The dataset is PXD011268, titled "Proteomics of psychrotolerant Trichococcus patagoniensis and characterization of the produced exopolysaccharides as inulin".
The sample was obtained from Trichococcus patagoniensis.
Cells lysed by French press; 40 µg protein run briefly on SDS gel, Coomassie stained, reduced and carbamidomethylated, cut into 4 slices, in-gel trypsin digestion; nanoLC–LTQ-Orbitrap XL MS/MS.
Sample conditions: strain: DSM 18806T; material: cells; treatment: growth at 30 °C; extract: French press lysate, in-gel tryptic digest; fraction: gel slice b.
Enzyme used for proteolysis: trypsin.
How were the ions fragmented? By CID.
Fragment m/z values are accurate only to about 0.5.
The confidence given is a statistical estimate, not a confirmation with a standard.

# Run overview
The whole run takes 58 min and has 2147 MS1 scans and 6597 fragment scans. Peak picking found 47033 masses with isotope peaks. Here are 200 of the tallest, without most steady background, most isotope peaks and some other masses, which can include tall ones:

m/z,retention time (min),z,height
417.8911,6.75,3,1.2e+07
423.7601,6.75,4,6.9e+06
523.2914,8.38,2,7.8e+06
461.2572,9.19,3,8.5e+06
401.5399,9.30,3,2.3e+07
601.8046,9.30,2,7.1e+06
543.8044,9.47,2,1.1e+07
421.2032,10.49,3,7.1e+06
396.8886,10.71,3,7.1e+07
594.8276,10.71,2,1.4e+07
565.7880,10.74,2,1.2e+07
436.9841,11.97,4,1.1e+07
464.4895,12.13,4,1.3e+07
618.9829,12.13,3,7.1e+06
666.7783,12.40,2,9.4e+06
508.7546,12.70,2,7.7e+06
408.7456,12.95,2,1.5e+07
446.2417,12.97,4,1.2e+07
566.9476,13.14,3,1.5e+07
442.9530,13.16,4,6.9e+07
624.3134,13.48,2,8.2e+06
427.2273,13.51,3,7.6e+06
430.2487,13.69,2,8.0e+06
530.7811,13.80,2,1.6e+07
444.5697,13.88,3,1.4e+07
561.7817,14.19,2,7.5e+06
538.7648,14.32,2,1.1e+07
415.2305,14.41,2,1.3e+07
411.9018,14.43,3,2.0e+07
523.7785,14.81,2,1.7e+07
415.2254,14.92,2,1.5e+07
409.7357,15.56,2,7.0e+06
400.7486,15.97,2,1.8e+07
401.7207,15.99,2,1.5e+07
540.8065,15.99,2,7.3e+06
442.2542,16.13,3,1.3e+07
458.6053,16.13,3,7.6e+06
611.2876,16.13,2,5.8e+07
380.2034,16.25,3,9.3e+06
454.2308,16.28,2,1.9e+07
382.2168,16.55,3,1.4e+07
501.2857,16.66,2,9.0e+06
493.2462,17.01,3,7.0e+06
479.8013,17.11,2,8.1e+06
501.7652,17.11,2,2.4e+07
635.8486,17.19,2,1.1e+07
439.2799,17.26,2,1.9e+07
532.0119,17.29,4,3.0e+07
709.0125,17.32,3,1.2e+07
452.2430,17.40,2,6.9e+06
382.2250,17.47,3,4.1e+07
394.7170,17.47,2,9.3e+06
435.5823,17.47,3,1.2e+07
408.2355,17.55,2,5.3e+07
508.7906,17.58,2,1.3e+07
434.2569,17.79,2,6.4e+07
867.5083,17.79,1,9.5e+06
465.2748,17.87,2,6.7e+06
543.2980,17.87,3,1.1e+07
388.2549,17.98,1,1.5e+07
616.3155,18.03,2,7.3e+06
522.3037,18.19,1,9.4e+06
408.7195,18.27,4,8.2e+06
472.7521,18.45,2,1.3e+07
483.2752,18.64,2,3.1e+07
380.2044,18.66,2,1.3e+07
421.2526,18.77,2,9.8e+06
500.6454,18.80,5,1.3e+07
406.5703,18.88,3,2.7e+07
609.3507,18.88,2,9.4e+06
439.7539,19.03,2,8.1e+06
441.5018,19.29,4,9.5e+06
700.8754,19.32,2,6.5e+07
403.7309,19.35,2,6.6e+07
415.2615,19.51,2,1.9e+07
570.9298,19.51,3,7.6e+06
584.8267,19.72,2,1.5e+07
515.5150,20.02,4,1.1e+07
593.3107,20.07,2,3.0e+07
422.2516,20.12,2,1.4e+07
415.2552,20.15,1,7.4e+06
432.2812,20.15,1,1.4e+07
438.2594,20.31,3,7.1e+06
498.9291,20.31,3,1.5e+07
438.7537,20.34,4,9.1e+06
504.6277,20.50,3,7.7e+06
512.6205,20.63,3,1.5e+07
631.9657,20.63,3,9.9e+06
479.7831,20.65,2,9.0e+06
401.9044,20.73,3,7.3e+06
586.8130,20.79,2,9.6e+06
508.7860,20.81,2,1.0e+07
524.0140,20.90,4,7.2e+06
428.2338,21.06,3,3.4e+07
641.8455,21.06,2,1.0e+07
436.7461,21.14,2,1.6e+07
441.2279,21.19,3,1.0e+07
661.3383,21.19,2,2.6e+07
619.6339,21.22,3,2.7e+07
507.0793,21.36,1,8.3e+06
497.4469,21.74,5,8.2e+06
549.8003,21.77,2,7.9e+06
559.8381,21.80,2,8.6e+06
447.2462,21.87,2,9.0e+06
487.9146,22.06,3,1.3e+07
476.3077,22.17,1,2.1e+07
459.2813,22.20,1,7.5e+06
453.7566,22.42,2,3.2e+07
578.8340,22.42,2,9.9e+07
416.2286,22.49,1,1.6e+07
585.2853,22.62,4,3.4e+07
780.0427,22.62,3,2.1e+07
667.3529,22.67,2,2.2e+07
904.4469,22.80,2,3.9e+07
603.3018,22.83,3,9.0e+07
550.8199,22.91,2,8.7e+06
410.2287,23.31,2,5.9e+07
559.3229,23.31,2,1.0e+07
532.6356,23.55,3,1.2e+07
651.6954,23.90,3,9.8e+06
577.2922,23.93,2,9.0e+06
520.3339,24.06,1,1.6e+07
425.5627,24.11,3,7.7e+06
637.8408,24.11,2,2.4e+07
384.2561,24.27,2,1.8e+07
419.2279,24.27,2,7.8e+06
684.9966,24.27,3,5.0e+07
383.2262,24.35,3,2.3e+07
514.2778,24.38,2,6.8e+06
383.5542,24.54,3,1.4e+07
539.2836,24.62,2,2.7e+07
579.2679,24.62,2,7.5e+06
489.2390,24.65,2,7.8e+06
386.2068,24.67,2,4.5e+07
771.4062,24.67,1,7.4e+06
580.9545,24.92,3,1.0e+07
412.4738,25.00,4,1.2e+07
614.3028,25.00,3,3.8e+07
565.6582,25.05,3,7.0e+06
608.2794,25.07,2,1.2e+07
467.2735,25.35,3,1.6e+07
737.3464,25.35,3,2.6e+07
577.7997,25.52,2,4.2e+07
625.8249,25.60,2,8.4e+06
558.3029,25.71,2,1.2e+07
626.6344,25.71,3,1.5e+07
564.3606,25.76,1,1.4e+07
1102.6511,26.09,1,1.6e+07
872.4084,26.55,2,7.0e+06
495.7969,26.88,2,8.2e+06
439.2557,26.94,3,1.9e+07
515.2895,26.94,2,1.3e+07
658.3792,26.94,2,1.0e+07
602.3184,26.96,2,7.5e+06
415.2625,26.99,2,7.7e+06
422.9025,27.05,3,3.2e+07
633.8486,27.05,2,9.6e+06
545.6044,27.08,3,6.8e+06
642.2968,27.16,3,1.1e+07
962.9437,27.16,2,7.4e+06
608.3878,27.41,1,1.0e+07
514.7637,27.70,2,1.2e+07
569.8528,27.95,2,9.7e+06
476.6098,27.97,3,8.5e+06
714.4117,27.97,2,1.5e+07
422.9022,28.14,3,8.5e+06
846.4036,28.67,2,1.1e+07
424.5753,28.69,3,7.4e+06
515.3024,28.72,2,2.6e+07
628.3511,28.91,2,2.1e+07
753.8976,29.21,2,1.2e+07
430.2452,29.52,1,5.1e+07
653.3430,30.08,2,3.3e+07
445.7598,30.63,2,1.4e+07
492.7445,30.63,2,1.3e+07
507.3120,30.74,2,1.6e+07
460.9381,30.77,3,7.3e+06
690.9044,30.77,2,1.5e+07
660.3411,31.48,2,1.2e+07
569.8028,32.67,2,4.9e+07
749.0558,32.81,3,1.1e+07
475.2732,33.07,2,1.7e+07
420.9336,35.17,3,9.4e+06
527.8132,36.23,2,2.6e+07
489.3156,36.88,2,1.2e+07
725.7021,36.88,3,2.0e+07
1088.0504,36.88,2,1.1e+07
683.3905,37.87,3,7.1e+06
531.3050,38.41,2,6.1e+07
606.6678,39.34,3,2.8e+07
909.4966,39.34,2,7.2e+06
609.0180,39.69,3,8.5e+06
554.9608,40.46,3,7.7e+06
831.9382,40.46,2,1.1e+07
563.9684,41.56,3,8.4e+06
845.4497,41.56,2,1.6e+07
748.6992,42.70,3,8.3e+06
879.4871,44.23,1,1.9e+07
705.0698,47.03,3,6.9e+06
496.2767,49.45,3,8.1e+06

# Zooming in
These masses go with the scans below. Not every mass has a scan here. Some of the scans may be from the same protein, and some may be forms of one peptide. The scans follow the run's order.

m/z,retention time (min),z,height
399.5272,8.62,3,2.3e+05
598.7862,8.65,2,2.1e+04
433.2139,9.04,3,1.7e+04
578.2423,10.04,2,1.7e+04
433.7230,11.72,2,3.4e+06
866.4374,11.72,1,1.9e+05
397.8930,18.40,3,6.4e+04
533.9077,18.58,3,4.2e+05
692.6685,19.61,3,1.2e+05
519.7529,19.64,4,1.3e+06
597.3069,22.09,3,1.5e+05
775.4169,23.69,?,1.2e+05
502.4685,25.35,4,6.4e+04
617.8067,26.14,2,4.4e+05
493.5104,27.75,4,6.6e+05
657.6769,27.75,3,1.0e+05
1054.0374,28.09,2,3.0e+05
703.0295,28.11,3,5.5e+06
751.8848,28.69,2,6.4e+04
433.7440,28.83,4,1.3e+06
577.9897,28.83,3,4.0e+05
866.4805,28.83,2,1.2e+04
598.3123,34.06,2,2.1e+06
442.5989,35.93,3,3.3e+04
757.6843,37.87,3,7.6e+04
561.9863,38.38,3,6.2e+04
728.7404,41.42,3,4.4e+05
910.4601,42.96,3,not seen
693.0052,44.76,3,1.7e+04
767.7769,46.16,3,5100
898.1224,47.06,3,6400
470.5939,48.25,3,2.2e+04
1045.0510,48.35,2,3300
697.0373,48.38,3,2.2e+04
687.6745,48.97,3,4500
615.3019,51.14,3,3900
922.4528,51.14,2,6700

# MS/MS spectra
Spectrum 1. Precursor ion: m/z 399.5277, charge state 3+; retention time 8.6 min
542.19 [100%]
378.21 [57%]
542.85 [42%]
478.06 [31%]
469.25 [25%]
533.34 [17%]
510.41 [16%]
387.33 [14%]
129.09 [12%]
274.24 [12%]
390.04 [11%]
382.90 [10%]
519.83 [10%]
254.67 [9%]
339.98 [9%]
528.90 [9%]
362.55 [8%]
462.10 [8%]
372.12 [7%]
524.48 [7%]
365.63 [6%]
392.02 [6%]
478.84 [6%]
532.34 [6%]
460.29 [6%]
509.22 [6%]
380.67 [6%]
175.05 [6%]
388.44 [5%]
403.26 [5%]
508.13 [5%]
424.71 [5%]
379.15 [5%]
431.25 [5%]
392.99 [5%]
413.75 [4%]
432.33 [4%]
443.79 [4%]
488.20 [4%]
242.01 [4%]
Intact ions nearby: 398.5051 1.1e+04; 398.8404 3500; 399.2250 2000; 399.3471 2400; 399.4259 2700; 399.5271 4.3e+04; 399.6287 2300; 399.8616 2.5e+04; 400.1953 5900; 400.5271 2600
Matched peaks:
175.05: y1
274.24: y2
339.98: y5(2+)
403.26: y3
413.75: y6(2+)
469.25: y7-18(2+)
478.06: y7(2+)
532.34: y4
533.34: y8-18(2+)
542.19: y8(2+)
Top hit: IKEM[+15.9949]M[+15.9949]EEVR (prob. 99%)
Protein: phosphoglucomutase (alpha-D-glucose-1,6-bisphosphate-dependent) (C8U37_10249, A0A2T5IQ57)

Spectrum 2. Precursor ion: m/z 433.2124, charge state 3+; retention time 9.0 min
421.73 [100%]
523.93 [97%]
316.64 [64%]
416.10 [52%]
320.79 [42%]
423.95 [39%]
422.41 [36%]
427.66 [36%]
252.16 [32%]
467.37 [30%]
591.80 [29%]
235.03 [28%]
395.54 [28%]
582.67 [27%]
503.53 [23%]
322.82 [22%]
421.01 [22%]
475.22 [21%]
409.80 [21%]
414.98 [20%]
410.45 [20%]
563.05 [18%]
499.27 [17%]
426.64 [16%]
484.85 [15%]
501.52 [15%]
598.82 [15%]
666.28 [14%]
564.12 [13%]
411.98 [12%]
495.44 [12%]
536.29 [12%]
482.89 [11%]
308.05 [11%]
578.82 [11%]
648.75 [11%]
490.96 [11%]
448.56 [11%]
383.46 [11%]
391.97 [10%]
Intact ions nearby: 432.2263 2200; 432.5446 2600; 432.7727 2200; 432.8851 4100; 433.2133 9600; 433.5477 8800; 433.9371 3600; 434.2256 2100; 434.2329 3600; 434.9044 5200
Matched peaks:
252.16: b2
316.64: y5(2+)
409.80: y7(2+)
467.37: y8(2+)
523.93: y9(2+)
666.28: b6
Top hit: NHLDADEATRR (prob. 85%)
Protein: Dephospho-CoA kinase (coaE, A0A2T5IQX4)

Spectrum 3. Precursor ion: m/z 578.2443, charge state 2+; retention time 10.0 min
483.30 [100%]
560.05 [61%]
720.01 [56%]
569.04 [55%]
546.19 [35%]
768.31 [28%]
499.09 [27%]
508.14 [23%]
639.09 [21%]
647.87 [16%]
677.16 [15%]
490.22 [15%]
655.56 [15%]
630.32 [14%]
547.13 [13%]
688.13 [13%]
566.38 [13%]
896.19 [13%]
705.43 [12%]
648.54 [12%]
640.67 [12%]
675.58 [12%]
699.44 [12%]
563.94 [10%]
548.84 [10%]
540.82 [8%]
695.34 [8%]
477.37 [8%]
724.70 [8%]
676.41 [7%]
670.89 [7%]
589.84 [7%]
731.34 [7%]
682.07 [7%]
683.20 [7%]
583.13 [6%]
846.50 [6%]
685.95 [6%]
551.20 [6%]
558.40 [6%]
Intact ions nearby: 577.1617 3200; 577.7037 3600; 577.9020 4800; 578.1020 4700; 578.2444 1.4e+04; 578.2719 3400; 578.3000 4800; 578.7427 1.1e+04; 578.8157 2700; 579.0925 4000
Matched peaks:
490.22: y4-18 or y9-18(2+)
499.09: b6-18 or y9(2+)
508.14: y4
569.04: p-18(2+)
630.32: b7-18
639.09: y5
768.31: y6
896.19: y8
Top hit: GTTGAEMGM[+15.9949]ER (prob. 99%)
Protein: Uridylate kinase (pyrH, A0A2T5IKA7)

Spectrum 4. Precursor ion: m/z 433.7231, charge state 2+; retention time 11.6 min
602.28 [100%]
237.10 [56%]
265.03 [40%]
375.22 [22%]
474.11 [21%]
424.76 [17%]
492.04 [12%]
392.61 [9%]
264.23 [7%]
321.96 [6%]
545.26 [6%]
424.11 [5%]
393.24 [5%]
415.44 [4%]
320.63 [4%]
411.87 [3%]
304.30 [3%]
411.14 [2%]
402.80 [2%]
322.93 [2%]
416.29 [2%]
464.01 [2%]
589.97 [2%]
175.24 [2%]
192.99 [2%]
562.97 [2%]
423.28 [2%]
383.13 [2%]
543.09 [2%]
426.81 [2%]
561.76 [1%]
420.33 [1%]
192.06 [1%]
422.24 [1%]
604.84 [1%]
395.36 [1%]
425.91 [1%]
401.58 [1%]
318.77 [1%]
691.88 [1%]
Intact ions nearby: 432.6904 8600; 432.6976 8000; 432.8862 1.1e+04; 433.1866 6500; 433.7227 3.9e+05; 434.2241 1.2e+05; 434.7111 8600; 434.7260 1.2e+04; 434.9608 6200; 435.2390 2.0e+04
Matched peaks:
237.10: a2
265.03: b2
321.96: b3
375.22: y3
393.24: b4
424.76: p-18(2+)
474.11: y4 or b5-18
492.04: b5
602.28: y6
Top hit: TYGAVAER (prob. 99%)
Protein: Putative spermidine/putrescine transport system substrate-binding protein (C8U37_11317, A0A2T5IIH0)

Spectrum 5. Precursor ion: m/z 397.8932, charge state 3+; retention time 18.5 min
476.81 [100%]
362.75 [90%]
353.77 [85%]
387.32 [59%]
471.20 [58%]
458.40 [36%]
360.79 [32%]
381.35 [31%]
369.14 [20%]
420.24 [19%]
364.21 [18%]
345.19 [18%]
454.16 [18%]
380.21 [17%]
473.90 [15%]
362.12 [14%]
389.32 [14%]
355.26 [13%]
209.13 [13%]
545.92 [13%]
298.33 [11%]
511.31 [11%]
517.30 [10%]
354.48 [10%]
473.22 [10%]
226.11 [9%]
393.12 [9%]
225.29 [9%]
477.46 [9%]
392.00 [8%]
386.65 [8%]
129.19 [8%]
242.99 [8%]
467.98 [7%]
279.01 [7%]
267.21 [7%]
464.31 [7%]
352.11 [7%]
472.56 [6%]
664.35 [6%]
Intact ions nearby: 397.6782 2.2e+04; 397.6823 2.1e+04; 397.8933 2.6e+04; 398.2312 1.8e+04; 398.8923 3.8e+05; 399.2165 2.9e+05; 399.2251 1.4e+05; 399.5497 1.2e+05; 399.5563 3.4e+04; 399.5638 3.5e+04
Matched peaks: nothing assigned
Top hit: no peptide assigned

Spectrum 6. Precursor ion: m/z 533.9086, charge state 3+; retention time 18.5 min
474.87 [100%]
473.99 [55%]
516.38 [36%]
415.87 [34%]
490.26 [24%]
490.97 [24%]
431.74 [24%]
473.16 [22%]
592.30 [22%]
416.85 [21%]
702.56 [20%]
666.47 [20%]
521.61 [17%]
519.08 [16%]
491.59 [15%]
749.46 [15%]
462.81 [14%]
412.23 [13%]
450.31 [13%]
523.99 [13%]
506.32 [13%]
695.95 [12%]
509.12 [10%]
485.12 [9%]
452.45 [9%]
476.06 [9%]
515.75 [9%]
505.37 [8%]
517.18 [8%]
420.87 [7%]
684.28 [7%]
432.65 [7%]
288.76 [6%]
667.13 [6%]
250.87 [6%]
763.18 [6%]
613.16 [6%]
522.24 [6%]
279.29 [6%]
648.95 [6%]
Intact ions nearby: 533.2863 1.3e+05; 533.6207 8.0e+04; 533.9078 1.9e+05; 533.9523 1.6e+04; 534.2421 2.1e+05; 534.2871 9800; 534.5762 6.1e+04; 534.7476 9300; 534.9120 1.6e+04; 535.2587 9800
Matched peaks: nothing assigned
Top hit: no reliable match

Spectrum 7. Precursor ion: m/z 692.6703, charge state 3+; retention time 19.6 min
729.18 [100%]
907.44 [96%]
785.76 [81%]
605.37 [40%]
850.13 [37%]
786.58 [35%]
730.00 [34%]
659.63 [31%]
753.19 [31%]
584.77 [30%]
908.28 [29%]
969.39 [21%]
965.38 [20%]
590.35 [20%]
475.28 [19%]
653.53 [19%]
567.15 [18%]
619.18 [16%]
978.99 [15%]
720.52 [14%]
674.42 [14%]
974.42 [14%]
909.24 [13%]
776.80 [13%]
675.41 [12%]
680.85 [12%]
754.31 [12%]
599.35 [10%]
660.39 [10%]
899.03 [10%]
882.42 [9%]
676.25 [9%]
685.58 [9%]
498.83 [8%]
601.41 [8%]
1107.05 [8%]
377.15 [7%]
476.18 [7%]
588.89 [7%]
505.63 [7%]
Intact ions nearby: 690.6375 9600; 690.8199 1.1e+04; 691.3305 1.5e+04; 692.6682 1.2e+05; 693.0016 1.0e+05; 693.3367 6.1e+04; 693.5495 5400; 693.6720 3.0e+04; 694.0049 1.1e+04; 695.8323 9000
Matched peaks:
377.15: y6(2+)
475.28: y4
476.18: y4+i
567.15: y15(3+)
584.77: y10(2+)
588.89: b11-18(2+)
590.35: y5
605.37: y16(3+)
619.18: b5
659.63: y17(3+)
685.58: y12(2+)
729.18: y13(2+)
753.19: y6
754.31: y6+i
776.80: y14-18(2+)
785.76: y14(2+)
850.13: y15(2+)
882.42: y7
907.44: y16(2+)
965.38: b17(2+)
969.39: y8
Top hit: VYDKISSDAQSEYDATRK (prob. 99%)
Protein: Peptide chain release factor 1 (prfA, A0A2T5IN49)

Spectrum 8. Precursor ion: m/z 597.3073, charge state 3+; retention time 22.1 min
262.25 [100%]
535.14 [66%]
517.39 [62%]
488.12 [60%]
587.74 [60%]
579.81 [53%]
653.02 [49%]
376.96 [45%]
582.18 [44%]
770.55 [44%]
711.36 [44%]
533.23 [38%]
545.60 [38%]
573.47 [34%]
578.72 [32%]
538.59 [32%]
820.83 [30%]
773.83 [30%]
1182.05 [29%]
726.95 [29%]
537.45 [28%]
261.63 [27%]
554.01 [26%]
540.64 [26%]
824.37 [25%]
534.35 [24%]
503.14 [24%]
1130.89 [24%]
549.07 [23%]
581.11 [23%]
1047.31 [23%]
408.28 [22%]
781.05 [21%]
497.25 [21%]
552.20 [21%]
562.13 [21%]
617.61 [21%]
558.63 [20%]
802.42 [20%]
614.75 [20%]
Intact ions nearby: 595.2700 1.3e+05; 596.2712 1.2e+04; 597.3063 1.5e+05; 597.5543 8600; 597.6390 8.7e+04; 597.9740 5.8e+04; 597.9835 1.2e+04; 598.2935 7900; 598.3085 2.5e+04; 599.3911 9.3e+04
Matched peaks:
540.64: y10(2+)
582.18: y5
653.02: y6 or y13-18(2+)
711.36: b7
770.55: y15(2+)
773.83: b15(2+)
824.37: b8
Top hit: HLGC[+57.0215]DAGIVLTASHNPK (prob. 90%)
Protein: phosphoglucomutase (alpha-D-glucose-1,6-bisphosphate-dependent) (C8U37_10249, A0A2T5IQ57)

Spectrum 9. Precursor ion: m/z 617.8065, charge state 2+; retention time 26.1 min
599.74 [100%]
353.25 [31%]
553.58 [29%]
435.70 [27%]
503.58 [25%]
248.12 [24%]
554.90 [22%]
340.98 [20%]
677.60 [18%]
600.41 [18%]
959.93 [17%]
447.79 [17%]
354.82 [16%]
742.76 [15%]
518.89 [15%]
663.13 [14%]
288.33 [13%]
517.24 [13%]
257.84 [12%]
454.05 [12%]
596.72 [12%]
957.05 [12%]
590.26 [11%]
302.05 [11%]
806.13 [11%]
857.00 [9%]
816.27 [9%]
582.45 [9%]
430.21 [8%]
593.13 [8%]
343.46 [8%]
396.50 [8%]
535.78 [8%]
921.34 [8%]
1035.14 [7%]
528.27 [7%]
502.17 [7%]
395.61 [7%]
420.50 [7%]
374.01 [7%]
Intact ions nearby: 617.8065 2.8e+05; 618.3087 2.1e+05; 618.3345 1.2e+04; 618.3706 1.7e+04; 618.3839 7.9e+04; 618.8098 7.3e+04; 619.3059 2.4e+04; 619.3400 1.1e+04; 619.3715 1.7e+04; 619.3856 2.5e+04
Matched peaks:
517.24: y5-18
677.60: y7
921.34: y9
Top hit: GAAGGDEAALFAGK (prob. 90%)
Protein: Peptide chain release factor 1 (prfA, A0A2T5IN49)

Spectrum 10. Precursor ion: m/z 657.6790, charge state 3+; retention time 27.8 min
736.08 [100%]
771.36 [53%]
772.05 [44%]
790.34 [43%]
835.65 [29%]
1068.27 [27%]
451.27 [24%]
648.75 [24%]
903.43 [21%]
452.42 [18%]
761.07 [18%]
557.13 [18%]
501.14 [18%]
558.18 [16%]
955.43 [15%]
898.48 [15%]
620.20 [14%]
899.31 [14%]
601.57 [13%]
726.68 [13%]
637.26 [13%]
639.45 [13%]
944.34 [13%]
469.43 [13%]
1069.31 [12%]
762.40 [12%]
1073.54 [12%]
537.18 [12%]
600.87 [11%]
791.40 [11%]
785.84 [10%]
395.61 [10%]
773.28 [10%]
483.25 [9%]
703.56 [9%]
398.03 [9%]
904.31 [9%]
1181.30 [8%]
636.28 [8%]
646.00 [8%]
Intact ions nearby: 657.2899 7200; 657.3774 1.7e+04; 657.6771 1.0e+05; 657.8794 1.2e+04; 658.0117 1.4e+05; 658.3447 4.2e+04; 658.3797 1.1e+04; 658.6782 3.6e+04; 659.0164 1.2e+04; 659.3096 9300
Matched peaks:
451.27: y3
469.43: b10-18(2+) or b14(3+)
483.25: b5-18
501.14: b5
537.18: y9(2+)
620.20: y17(3+)
636.28: y5-17
703.56: b14(2+)
736.08: y13(2+)
761.07: b15(2+)
771.36: y14(2+)
790.34: y6
791.40: y6+i
835.65: y15(2+)
898.48: b9
903.43: y7
904.31: y7+i
955.43: b10
1073.54: y9
Top hit: LGMKAPQTAGIIHSDFER (prob. 99%)
Protein: Ribosome-binding ATPase YchF (ychF, A0A2T5IIE0)

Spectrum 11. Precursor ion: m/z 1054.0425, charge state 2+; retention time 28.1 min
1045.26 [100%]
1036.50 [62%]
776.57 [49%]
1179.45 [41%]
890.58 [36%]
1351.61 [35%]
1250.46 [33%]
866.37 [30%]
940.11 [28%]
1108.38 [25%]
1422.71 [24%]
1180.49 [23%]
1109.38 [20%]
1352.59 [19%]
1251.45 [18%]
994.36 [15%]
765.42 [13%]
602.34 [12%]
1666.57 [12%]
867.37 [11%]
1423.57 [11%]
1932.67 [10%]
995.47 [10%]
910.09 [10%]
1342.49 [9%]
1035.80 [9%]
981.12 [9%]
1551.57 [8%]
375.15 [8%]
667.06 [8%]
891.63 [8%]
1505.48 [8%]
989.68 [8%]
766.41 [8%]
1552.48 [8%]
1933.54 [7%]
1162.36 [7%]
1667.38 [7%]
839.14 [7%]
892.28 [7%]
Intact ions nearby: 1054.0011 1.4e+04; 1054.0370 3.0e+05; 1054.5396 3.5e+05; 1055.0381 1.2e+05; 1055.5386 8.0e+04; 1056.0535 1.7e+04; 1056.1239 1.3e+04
Relative to scan 4, this peptide measures about 1240.64 Da heavier. Shared peaks include that scan's y3 and y6. Moved by the same mass: scan 4's b2 to 1505.48 (b14 here).
Matched peaks:
375.15: y3
602.34: y6
667.06: b6-18
765.42: y7
766.41: y7+i
776.57: y15(2+)
839.14: b8-18
866.37: y8
867.37: y8+i
890.58: y17(2+)
910.09: b9-18
940.11: y18(2+)
989.68: y19(2+)
994.36: y9
995.47: y9+i
1045.26: p-18(2+)
1108.38: y10
1109.38: y10+i
1162.36: y11-17
1179.45: y11
1180.49: y11+i
1250.46: y12
1251.45: y12+i
1342.49: b13
1351.61: y13
1352.59: y13+i
1422.71: y14
1423.57: y14+i
1505.48: b14
1551.57: y15
1552.48: y15+i
1666.57: y16
1667.38: y16+i
1932.67: b19
1933.54: b19+i
Top hit: EVVLDEATAANKTYGAVAER (prob. 99%)
Protein: Putative spermidine/putrescine transport system substrate-binding protein (C8U37_11317, A0A2T5IIH0)

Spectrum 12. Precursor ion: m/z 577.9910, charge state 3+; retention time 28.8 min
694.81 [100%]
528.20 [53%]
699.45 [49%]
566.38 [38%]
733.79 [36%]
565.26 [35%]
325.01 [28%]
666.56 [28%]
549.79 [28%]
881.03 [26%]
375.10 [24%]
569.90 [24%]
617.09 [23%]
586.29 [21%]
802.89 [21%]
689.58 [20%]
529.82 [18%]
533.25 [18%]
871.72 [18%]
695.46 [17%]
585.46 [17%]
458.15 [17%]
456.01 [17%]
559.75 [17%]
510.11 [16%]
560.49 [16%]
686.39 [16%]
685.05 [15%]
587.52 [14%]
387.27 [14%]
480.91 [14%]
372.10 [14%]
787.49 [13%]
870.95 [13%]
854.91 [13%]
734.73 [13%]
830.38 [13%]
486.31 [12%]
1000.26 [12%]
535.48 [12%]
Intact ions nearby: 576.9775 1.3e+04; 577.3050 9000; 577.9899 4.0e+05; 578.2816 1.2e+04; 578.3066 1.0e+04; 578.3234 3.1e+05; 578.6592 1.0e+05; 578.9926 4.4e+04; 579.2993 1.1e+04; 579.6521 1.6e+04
Matched peaks:
586.29: y5
694.81: y13(2+)
733.79: y6
734.73: y6+i
802.89: y15(2+)
Top hit: GASKGEGLGNKFLANIR (prob. 99%)
Protein: Ribosome-binding ATPase YchF (ychF, A0A2T5IIE0)

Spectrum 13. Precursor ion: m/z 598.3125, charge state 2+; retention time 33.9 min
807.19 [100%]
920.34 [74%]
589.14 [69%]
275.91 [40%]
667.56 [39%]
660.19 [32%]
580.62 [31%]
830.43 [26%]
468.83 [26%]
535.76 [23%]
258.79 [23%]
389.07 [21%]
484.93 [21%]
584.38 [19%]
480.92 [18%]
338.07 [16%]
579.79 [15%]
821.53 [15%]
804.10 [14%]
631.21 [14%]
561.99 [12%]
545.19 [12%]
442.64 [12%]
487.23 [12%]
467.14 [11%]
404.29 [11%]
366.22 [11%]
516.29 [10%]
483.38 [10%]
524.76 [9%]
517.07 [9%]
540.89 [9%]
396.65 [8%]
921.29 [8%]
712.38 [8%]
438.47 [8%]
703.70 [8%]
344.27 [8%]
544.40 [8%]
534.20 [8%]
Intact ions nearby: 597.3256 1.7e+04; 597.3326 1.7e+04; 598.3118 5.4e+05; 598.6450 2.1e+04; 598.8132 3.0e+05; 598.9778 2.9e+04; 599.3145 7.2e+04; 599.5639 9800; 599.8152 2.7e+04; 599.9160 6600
Matched peaks:
275.91: y2 or b2
389.07: b3 or y3
404.29: y6(2+) or b6(2+)
524.76: y8(2+)
545.19: b4
589.14: p-18(2+)
660.19: b5
807.19: y6
920.34: y7
921.29: y7+i
Top hit: M[+15.9949]KIRDM[+15.9949]LEK (prob. 98%)
Protein: Methylenetetrahydrofolate reductase (C8U37_12423, A0A2T5IBA6)

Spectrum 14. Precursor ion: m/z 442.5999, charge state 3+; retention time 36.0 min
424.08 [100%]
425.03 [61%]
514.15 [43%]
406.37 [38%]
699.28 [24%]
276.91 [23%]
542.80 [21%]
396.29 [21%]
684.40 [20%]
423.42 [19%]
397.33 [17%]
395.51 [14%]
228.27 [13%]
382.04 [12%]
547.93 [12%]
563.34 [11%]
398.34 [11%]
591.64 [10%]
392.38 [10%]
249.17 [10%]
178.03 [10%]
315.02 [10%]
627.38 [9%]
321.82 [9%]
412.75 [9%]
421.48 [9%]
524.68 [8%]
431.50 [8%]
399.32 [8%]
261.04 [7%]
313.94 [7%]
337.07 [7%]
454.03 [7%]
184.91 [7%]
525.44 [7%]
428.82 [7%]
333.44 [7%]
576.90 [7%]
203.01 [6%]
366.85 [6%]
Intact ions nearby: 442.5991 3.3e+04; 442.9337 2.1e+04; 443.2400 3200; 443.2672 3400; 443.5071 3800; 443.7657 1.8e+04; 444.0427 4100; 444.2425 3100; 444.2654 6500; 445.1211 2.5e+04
Matched peaks:
321.82: b7(2+)
392.38: y8(2+)
406.37: b9(2+)
514.15: y5
563.34: y12(2+)
627.38: y6
684.40: y7
699.28: b8
Top hit: SLTAGIVGLPNVGK (prob. 90%)
Protein: Ribosome-binding ATPase YchF (ychF, A0A2T5IIE0)

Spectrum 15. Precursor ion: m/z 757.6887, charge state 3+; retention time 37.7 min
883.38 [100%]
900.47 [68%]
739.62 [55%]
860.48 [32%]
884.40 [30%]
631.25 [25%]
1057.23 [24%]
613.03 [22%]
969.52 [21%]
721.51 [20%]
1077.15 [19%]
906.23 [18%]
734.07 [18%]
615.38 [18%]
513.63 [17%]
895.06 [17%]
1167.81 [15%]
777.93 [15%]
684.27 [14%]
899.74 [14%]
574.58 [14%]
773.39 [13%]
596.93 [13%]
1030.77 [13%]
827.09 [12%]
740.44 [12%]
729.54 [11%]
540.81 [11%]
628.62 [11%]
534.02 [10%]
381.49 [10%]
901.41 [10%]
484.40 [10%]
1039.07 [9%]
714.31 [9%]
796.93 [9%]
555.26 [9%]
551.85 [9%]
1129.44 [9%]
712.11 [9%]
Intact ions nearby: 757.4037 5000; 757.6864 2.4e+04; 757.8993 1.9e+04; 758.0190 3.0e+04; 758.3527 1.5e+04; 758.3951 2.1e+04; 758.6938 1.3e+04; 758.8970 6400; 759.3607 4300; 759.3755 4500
Matched peaks: nothing assigned
Top hit: unknown

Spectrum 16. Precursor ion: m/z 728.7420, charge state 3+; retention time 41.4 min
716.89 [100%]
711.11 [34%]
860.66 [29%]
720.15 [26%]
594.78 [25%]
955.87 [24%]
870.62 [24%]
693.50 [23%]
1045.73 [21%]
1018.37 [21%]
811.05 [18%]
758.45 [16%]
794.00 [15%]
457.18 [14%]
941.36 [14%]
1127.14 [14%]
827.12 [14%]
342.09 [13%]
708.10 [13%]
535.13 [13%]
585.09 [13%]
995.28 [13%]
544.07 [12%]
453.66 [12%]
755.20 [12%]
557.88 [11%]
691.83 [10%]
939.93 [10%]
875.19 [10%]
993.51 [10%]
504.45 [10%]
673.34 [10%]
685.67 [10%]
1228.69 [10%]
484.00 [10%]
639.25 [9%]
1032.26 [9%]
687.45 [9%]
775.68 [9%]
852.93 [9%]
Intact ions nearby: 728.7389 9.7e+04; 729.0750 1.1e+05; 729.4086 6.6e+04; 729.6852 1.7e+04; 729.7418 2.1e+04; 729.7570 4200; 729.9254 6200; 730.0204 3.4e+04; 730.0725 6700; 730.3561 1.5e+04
Matched peaks: nothing assigned
Top hit: no peptide assigned

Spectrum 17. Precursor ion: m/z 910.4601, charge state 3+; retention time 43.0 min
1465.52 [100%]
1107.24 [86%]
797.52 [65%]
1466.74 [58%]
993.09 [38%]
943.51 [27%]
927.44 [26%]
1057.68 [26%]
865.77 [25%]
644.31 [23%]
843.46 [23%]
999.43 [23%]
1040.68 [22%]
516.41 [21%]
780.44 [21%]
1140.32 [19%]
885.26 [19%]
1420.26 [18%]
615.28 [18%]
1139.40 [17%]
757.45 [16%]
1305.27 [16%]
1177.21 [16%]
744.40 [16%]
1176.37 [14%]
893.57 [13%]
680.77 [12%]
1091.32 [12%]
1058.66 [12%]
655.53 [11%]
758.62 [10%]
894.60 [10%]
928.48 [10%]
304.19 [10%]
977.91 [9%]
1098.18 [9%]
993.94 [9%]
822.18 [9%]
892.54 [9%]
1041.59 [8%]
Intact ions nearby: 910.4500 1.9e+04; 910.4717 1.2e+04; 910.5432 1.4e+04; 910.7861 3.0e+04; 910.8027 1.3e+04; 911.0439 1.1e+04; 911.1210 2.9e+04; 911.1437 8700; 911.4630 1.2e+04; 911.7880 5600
Matched peaks:
304.19: y2
516.41: y4
615.28: y5
644.31: b13-18(2+)
655.53: y12(2+)
744.40: y6
843.46: y7
865.77: b17(2+)
977.91: y18(2+)
993.09: b20(2+)
999.43: y9
1091.32: b11
1107.24: b22(2+) or y20-18(2+)
Top hit: AGVEAANYPFATIDPNVGVVEVPDER (prob. 99%)
Protein: Ribosome-binding ATPase YchF (ychF, A0A2T5IIE0)

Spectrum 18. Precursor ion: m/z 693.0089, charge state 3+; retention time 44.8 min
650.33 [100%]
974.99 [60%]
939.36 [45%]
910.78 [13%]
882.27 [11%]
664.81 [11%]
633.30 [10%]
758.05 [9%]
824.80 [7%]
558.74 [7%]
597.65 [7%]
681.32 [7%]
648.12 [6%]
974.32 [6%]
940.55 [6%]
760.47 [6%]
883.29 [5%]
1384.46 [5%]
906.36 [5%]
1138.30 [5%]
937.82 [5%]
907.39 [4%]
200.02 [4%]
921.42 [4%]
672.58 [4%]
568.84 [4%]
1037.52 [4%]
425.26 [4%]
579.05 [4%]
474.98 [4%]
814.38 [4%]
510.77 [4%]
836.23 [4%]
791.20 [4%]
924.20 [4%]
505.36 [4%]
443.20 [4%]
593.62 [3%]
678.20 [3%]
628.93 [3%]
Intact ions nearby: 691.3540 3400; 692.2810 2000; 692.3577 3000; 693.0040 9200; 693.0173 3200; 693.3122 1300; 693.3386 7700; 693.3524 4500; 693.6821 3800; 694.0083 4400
Matched peaks:
200.02: b3
633.30: y11(2+)
650.33: y19(3+)
760.47: y14(2+)
824.80: y15(2+)
882.27: y16(2+)
910.78: y17(2+)
939.36: y18(2+)
974.99: y19(2+)
Top hit: GAAGGDEAALFAGKLFGM[+15.9949]YSK (prob. 90%)
Protein: Peptide chain release factor 1 (prfA, A0A2T5IN49)

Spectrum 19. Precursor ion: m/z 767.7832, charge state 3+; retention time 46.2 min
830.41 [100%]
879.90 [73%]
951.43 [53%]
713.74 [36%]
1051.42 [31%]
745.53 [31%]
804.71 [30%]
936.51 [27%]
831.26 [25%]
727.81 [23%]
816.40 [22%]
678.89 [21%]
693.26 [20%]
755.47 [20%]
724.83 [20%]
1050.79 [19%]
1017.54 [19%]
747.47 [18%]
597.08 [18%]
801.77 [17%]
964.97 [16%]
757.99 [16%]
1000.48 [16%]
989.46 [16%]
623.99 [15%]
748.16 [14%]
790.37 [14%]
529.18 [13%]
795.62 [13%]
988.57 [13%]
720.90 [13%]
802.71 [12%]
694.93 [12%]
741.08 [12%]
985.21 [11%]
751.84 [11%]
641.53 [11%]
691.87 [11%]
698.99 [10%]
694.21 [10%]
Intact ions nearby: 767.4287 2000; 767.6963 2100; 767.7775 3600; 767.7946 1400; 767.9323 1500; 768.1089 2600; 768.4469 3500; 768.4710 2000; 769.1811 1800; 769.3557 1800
Matched peaks:
693.26: y6
694.21: y6+i
745.53: y14(2+)
804.71: b17(2+)
830.41: y16(2+)
879.90: y17(2+)
936.51: y18(2+)
964.97: y19(2+)
1000.48: y20(2+)
1051.42: y21(2+)
Top hit: SLTAGIVGLPNVGKSTLFNAITK (prob. 90%)
Protein: Ribosome-binding ATPase YchF (ychF, A0A2T5IIE0)

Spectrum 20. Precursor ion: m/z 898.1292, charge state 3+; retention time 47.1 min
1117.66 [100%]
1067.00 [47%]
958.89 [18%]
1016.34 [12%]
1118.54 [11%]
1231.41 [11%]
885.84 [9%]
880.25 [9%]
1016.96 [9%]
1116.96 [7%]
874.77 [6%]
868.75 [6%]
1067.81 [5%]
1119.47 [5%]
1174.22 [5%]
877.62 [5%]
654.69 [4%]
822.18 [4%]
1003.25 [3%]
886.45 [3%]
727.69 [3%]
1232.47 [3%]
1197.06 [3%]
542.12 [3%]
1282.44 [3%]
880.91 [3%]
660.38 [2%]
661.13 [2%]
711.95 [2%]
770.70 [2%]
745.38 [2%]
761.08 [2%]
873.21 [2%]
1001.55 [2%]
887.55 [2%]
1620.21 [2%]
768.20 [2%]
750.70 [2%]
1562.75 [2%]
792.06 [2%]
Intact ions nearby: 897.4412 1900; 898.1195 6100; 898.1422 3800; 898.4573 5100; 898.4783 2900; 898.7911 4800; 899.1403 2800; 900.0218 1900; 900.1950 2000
Matched peaks:
542.12: b5-18
711.95: y20(3+)
958.89: y18(2+)
1016.34: y19(2+)
1067.00: y20(2+)
1117.66: y21(2+)
1174.22: y22(2+)
1231.41: y23(2+)
1282.44: y24(2+)
Top hit: ETDITTDDGTAAFEALTELKPNIVK (prob. 90%)
Protein: Putative spermidine/putrescine transport system substrate-binding protein (C8U37_11317, A0A2T5IIH0)

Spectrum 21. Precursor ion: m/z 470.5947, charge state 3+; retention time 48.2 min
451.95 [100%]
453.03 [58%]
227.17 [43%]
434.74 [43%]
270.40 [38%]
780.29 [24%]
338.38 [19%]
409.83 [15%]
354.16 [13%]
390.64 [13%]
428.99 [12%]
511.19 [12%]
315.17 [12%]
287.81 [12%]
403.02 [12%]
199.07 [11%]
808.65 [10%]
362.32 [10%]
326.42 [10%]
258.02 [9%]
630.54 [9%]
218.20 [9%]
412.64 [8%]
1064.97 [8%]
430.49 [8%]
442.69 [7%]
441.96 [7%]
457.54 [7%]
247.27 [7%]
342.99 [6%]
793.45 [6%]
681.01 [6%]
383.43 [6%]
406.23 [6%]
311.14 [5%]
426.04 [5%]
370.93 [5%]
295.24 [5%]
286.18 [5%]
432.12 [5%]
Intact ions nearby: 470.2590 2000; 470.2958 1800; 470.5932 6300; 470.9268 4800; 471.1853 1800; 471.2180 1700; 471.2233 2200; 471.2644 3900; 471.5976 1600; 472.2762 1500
Matched peaks: nothing assigned
Top hit: unknown

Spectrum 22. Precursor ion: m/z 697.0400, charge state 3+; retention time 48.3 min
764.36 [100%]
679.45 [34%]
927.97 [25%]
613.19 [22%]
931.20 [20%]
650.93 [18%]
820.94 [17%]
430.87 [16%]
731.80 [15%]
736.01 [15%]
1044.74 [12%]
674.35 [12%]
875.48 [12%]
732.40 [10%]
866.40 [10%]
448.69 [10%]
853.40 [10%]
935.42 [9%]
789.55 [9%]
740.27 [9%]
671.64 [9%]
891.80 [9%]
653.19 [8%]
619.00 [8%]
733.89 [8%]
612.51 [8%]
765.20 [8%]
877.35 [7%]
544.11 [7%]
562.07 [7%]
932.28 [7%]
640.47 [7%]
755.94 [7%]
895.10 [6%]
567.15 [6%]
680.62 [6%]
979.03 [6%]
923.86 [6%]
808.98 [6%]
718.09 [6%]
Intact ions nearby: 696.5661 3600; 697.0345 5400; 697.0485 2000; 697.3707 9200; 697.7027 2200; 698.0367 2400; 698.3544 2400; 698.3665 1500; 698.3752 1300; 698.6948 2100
Matched peaks:
650.93: y11(2+)
679.45: y12(2+)
732.40: b7
736.01: y13(2+)
764.36: y14(2+)
789.55: b8
820.94: y15(2+)
877.35: y16(2+)
927.97: y17(2+)
Top hit: AYTLLGLGTYFTAGEKEVR (prob. 90%)
Protein: Ribosome-binding ATPase YchF (ychF, A0A2T5IIE0)

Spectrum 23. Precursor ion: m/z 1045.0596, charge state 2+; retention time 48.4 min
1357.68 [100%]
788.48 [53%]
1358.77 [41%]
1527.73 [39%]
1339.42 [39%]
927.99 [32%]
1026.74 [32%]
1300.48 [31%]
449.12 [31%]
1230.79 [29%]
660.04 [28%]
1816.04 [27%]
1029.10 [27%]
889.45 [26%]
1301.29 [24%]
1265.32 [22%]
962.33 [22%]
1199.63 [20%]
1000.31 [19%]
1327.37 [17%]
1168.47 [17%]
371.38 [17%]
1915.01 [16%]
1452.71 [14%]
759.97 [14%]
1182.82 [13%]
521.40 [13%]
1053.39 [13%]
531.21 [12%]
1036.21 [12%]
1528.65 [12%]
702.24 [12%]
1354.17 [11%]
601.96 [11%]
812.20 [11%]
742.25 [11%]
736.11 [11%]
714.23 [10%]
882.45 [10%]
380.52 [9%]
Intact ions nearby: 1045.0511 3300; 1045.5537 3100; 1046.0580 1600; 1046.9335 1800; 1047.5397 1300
Matched peaks:
449.12: b4
531.21: y4
714.23: b7-18
736.11: y13(2+)
788.48: y7
812.20: y15-18(2+)
889.45: y8
927.99: y17(2+)
1036.21: p-18(2+)
1053.39: b10
1199.63: y10
1300.48: y11
1301.29: y11+i
1357.68: y12
1358.77: y12+i
1452.71: y13-18
1527.73: y14
1528.65: y14+i
1816.04: b17
1915.01: b18
Top hit: AYTLLGLGTYFTAGEKEVR (prob. 99%)
Protein: Ribosome-binding ATPase YchF (ychF, A0A2T5IIE0)

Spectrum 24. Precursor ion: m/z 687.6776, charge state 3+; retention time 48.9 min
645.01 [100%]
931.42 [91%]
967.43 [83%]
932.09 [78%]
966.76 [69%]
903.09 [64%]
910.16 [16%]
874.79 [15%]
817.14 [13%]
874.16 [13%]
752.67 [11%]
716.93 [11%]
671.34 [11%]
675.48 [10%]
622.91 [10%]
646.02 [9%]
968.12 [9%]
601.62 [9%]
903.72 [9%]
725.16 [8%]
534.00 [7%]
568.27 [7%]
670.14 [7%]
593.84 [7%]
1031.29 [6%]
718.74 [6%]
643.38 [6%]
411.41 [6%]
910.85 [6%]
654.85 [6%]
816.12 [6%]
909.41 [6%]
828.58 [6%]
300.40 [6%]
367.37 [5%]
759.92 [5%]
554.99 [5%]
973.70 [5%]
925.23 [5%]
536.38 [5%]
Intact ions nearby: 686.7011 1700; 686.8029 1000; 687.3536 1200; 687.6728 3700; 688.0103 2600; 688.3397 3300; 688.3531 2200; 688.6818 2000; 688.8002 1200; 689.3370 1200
Relative to scan 18, the neutral mass is about 15.99 Da lighter. Shifted by that mass, divided by the ion's charge: scan 18's y14(2+) to 752.67, y15(2+) to 817.14, y17(2+) to 903.09, y18(2+) to 931.42, y19(2+) to 967.43.
Matched peaks:
568.27: y5-17
645.01: y19(3+)
716.93: y13(2+)
752.67: y14(2+)
817.14: y15(2+)
874.79: y16(2+)
903.09: y17(2+)
931.42: y18(2+)
967.43: y19(2+)
973.70: y8
1031.29: b12
Top hit: GAAGGDEAALFAGKLFGMYSK (prob. 90%)
Protein: Peptide chain release factor 1 (prfA, A0A2T5IN49)

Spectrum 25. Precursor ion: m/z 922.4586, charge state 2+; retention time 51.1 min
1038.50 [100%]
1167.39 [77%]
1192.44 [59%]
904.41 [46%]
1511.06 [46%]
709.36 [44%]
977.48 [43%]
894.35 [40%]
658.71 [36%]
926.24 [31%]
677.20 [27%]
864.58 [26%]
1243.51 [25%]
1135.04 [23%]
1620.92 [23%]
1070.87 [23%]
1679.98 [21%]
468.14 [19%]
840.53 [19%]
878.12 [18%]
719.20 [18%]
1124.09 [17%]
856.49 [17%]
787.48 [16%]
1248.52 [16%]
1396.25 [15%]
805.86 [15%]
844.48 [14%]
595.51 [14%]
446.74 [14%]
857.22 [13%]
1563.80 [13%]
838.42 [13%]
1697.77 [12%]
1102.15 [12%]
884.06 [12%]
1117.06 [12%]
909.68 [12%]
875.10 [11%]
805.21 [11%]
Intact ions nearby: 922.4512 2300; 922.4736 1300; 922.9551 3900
Matched peaks:
595.51: y5
677.20: b6
709.36: y6
838.42: y7
1038.50: y9
1167.39: y10
1697.77: b15
Top hit: EVTSFIESIENFDSVK (prob. 90%)
Protein: phosphoglucomutase (alpha-D-glucose-1,6-bisphosphate-dependent) (C8U37_10249, A0A2T5IQ57)

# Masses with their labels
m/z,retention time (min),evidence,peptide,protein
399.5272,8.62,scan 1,IKEM[+15.9949]M[+15.9949]EEVR,"phosphoglucomutase (alpha-D-glucose-1,6-bisphosphate-dependent) (A0A2T5IQ57)"
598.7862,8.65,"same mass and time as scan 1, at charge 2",IKEM[+15.9949]M[+15.9949]EEVR,"phosphoglucomutase (alpha-D-glucose-1,6-bisphosphate-dependent) (A0A2T5IQ57)"
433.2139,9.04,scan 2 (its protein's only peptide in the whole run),NHLDADEATRR,coaE (rests on one peptide)
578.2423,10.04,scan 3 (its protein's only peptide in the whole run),GTTGAEMGM[+15.9949]ER,pyrH (rests on one peptide)
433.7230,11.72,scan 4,TYGAVAER,Putative spermidine/putrescine transport system substrate-binding protein (A0A2T5IIH0)
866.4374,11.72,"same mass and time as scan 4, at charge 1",TYGAVAER,Putative spermidine/putrescine transport system substrate-binding protein (A0A2T5IIH0)
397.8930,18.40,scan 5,not assigned,-
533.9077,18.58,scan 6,not assigned,-
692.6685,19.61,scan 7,VYDKISSDAQSEYDATRK,prfA
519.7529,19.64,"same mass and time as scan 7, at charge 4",VYDKISSDAQSEYDATRK,prfA
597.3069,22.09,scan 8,HLGC[+57.0215]DAGIVLTASHNPK,"phosphoglucomutase (alpha-D-glucose-1,6-bisphosphate-dependent) (A0A2T5IQ57)"
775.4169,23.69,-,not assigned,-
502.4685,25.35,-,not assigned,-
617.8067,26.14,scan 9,GAAGGDEAALFAGK,prfA
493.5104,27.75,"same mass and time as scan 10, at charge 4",LGMKAPQTAGIIHSDFER,ychF
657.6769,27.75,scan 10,LGMKAPQTAGIIHSDFER,ychF
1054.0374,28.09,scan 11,EVVLDEATAANKTYGAVAER,Putative spermidine/putrescine transport system substrate-binding protein (A0A2T5IIH0)
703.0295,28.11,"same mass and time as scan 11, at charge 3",EVVLDEATAANKTYGAVAER,Putative spermidine/putrescine transport system substrate-binding protein (A0A2T5IIH0)
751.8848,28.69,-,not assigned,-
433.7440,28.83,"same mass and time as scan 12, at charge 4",GASKGEGLGNKFLANIR,ychF
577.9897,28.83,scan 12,GASKGEGLGNKFLANIR,ychF
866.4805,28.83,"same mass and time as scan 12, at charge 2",GASKGEGLGNKFLANIR,ychF
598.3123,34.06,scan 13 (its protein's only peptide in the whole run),M[+15.9949]KIRDM[+15.9949]LEK,Methylenetetrahydrofolate reductase (A0A2T5IBA6) (rests on one peptide)
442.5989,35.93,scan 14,SLTAGIVGLPNVGK,ychF
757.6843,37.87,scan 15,not assigned,-
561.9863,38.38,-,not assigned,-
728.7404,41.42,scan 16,not assigned,-
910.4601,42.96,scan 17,AGVEAANYPFATIDPNVGVVEVPDER,ychF
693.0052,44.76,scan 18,GAAGGDEAALFAGKLFGM[+15.9949]YSK,prfA
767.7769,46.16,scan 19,SLTAGIVGLPNVGKSTLFNAITK,ychF
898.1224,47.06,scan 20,ETDITTDDGTAAFEALTELKPNIVK,Putative spermidine/putrescine transport system substrate-binding protein (A0A2T5IIH0)
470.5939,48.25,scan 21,not assigned,-
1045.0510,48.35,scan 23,AYTLLGLGTYFTAGEKEVR,ychF
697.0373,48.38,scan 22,AYTLLGLGTYFTAGEKEVR,ychF
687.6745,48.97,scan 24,GAAGGDEAALFAGKLFGMYSK,prfA
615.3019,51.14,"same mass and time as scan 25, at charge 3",EVTSFIESIENFDSVK,"phosphoglucomutase (alpha-D-glucose-1,6-bisphosphate-dependent) (A0A2T5IQ57)"
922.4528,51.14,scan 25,EVTSFIESIENFDSVK,"phosphoglucomutase (alpha-D-glucose-1,6-bisphosphate-dependent) (A0A2T5IQ57)"

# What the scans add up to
- Scans 1, 8 and 25: 3 peptides of phosphoglucomutase (alpha-D-glucose-1,6-bisphosphate-dependent) (C8U37_10249, A0A2T5IQ57). These scans cover residues 127-143, 165-180 and 450-458 of its 541 residues.
- Scans 4, 11 and 20: 3 peptides of Putative spermidine/putrescine transport system substrate-binding protein (C8U37_11317, A0A2T5IIH0). These scans cover residues 195-219 and 312-331 of its 357 residues.
- Scans 7, 9, 18 and 24: 3 peptides of Peptide chain release factor 1 (prfA, A0A2T5IN49). These scans cover residues 116-136 and 276-293 of its 359 residues.
- Scans 10, 12, 14, 17, 19, 22 and 23: 6 peptides of Ribosome-binding ATPase YchF (ychF, A0A2T5IIE0). These scans cover residues 2-50, 79-95, 276-294 and 300-317 of its 366 residues.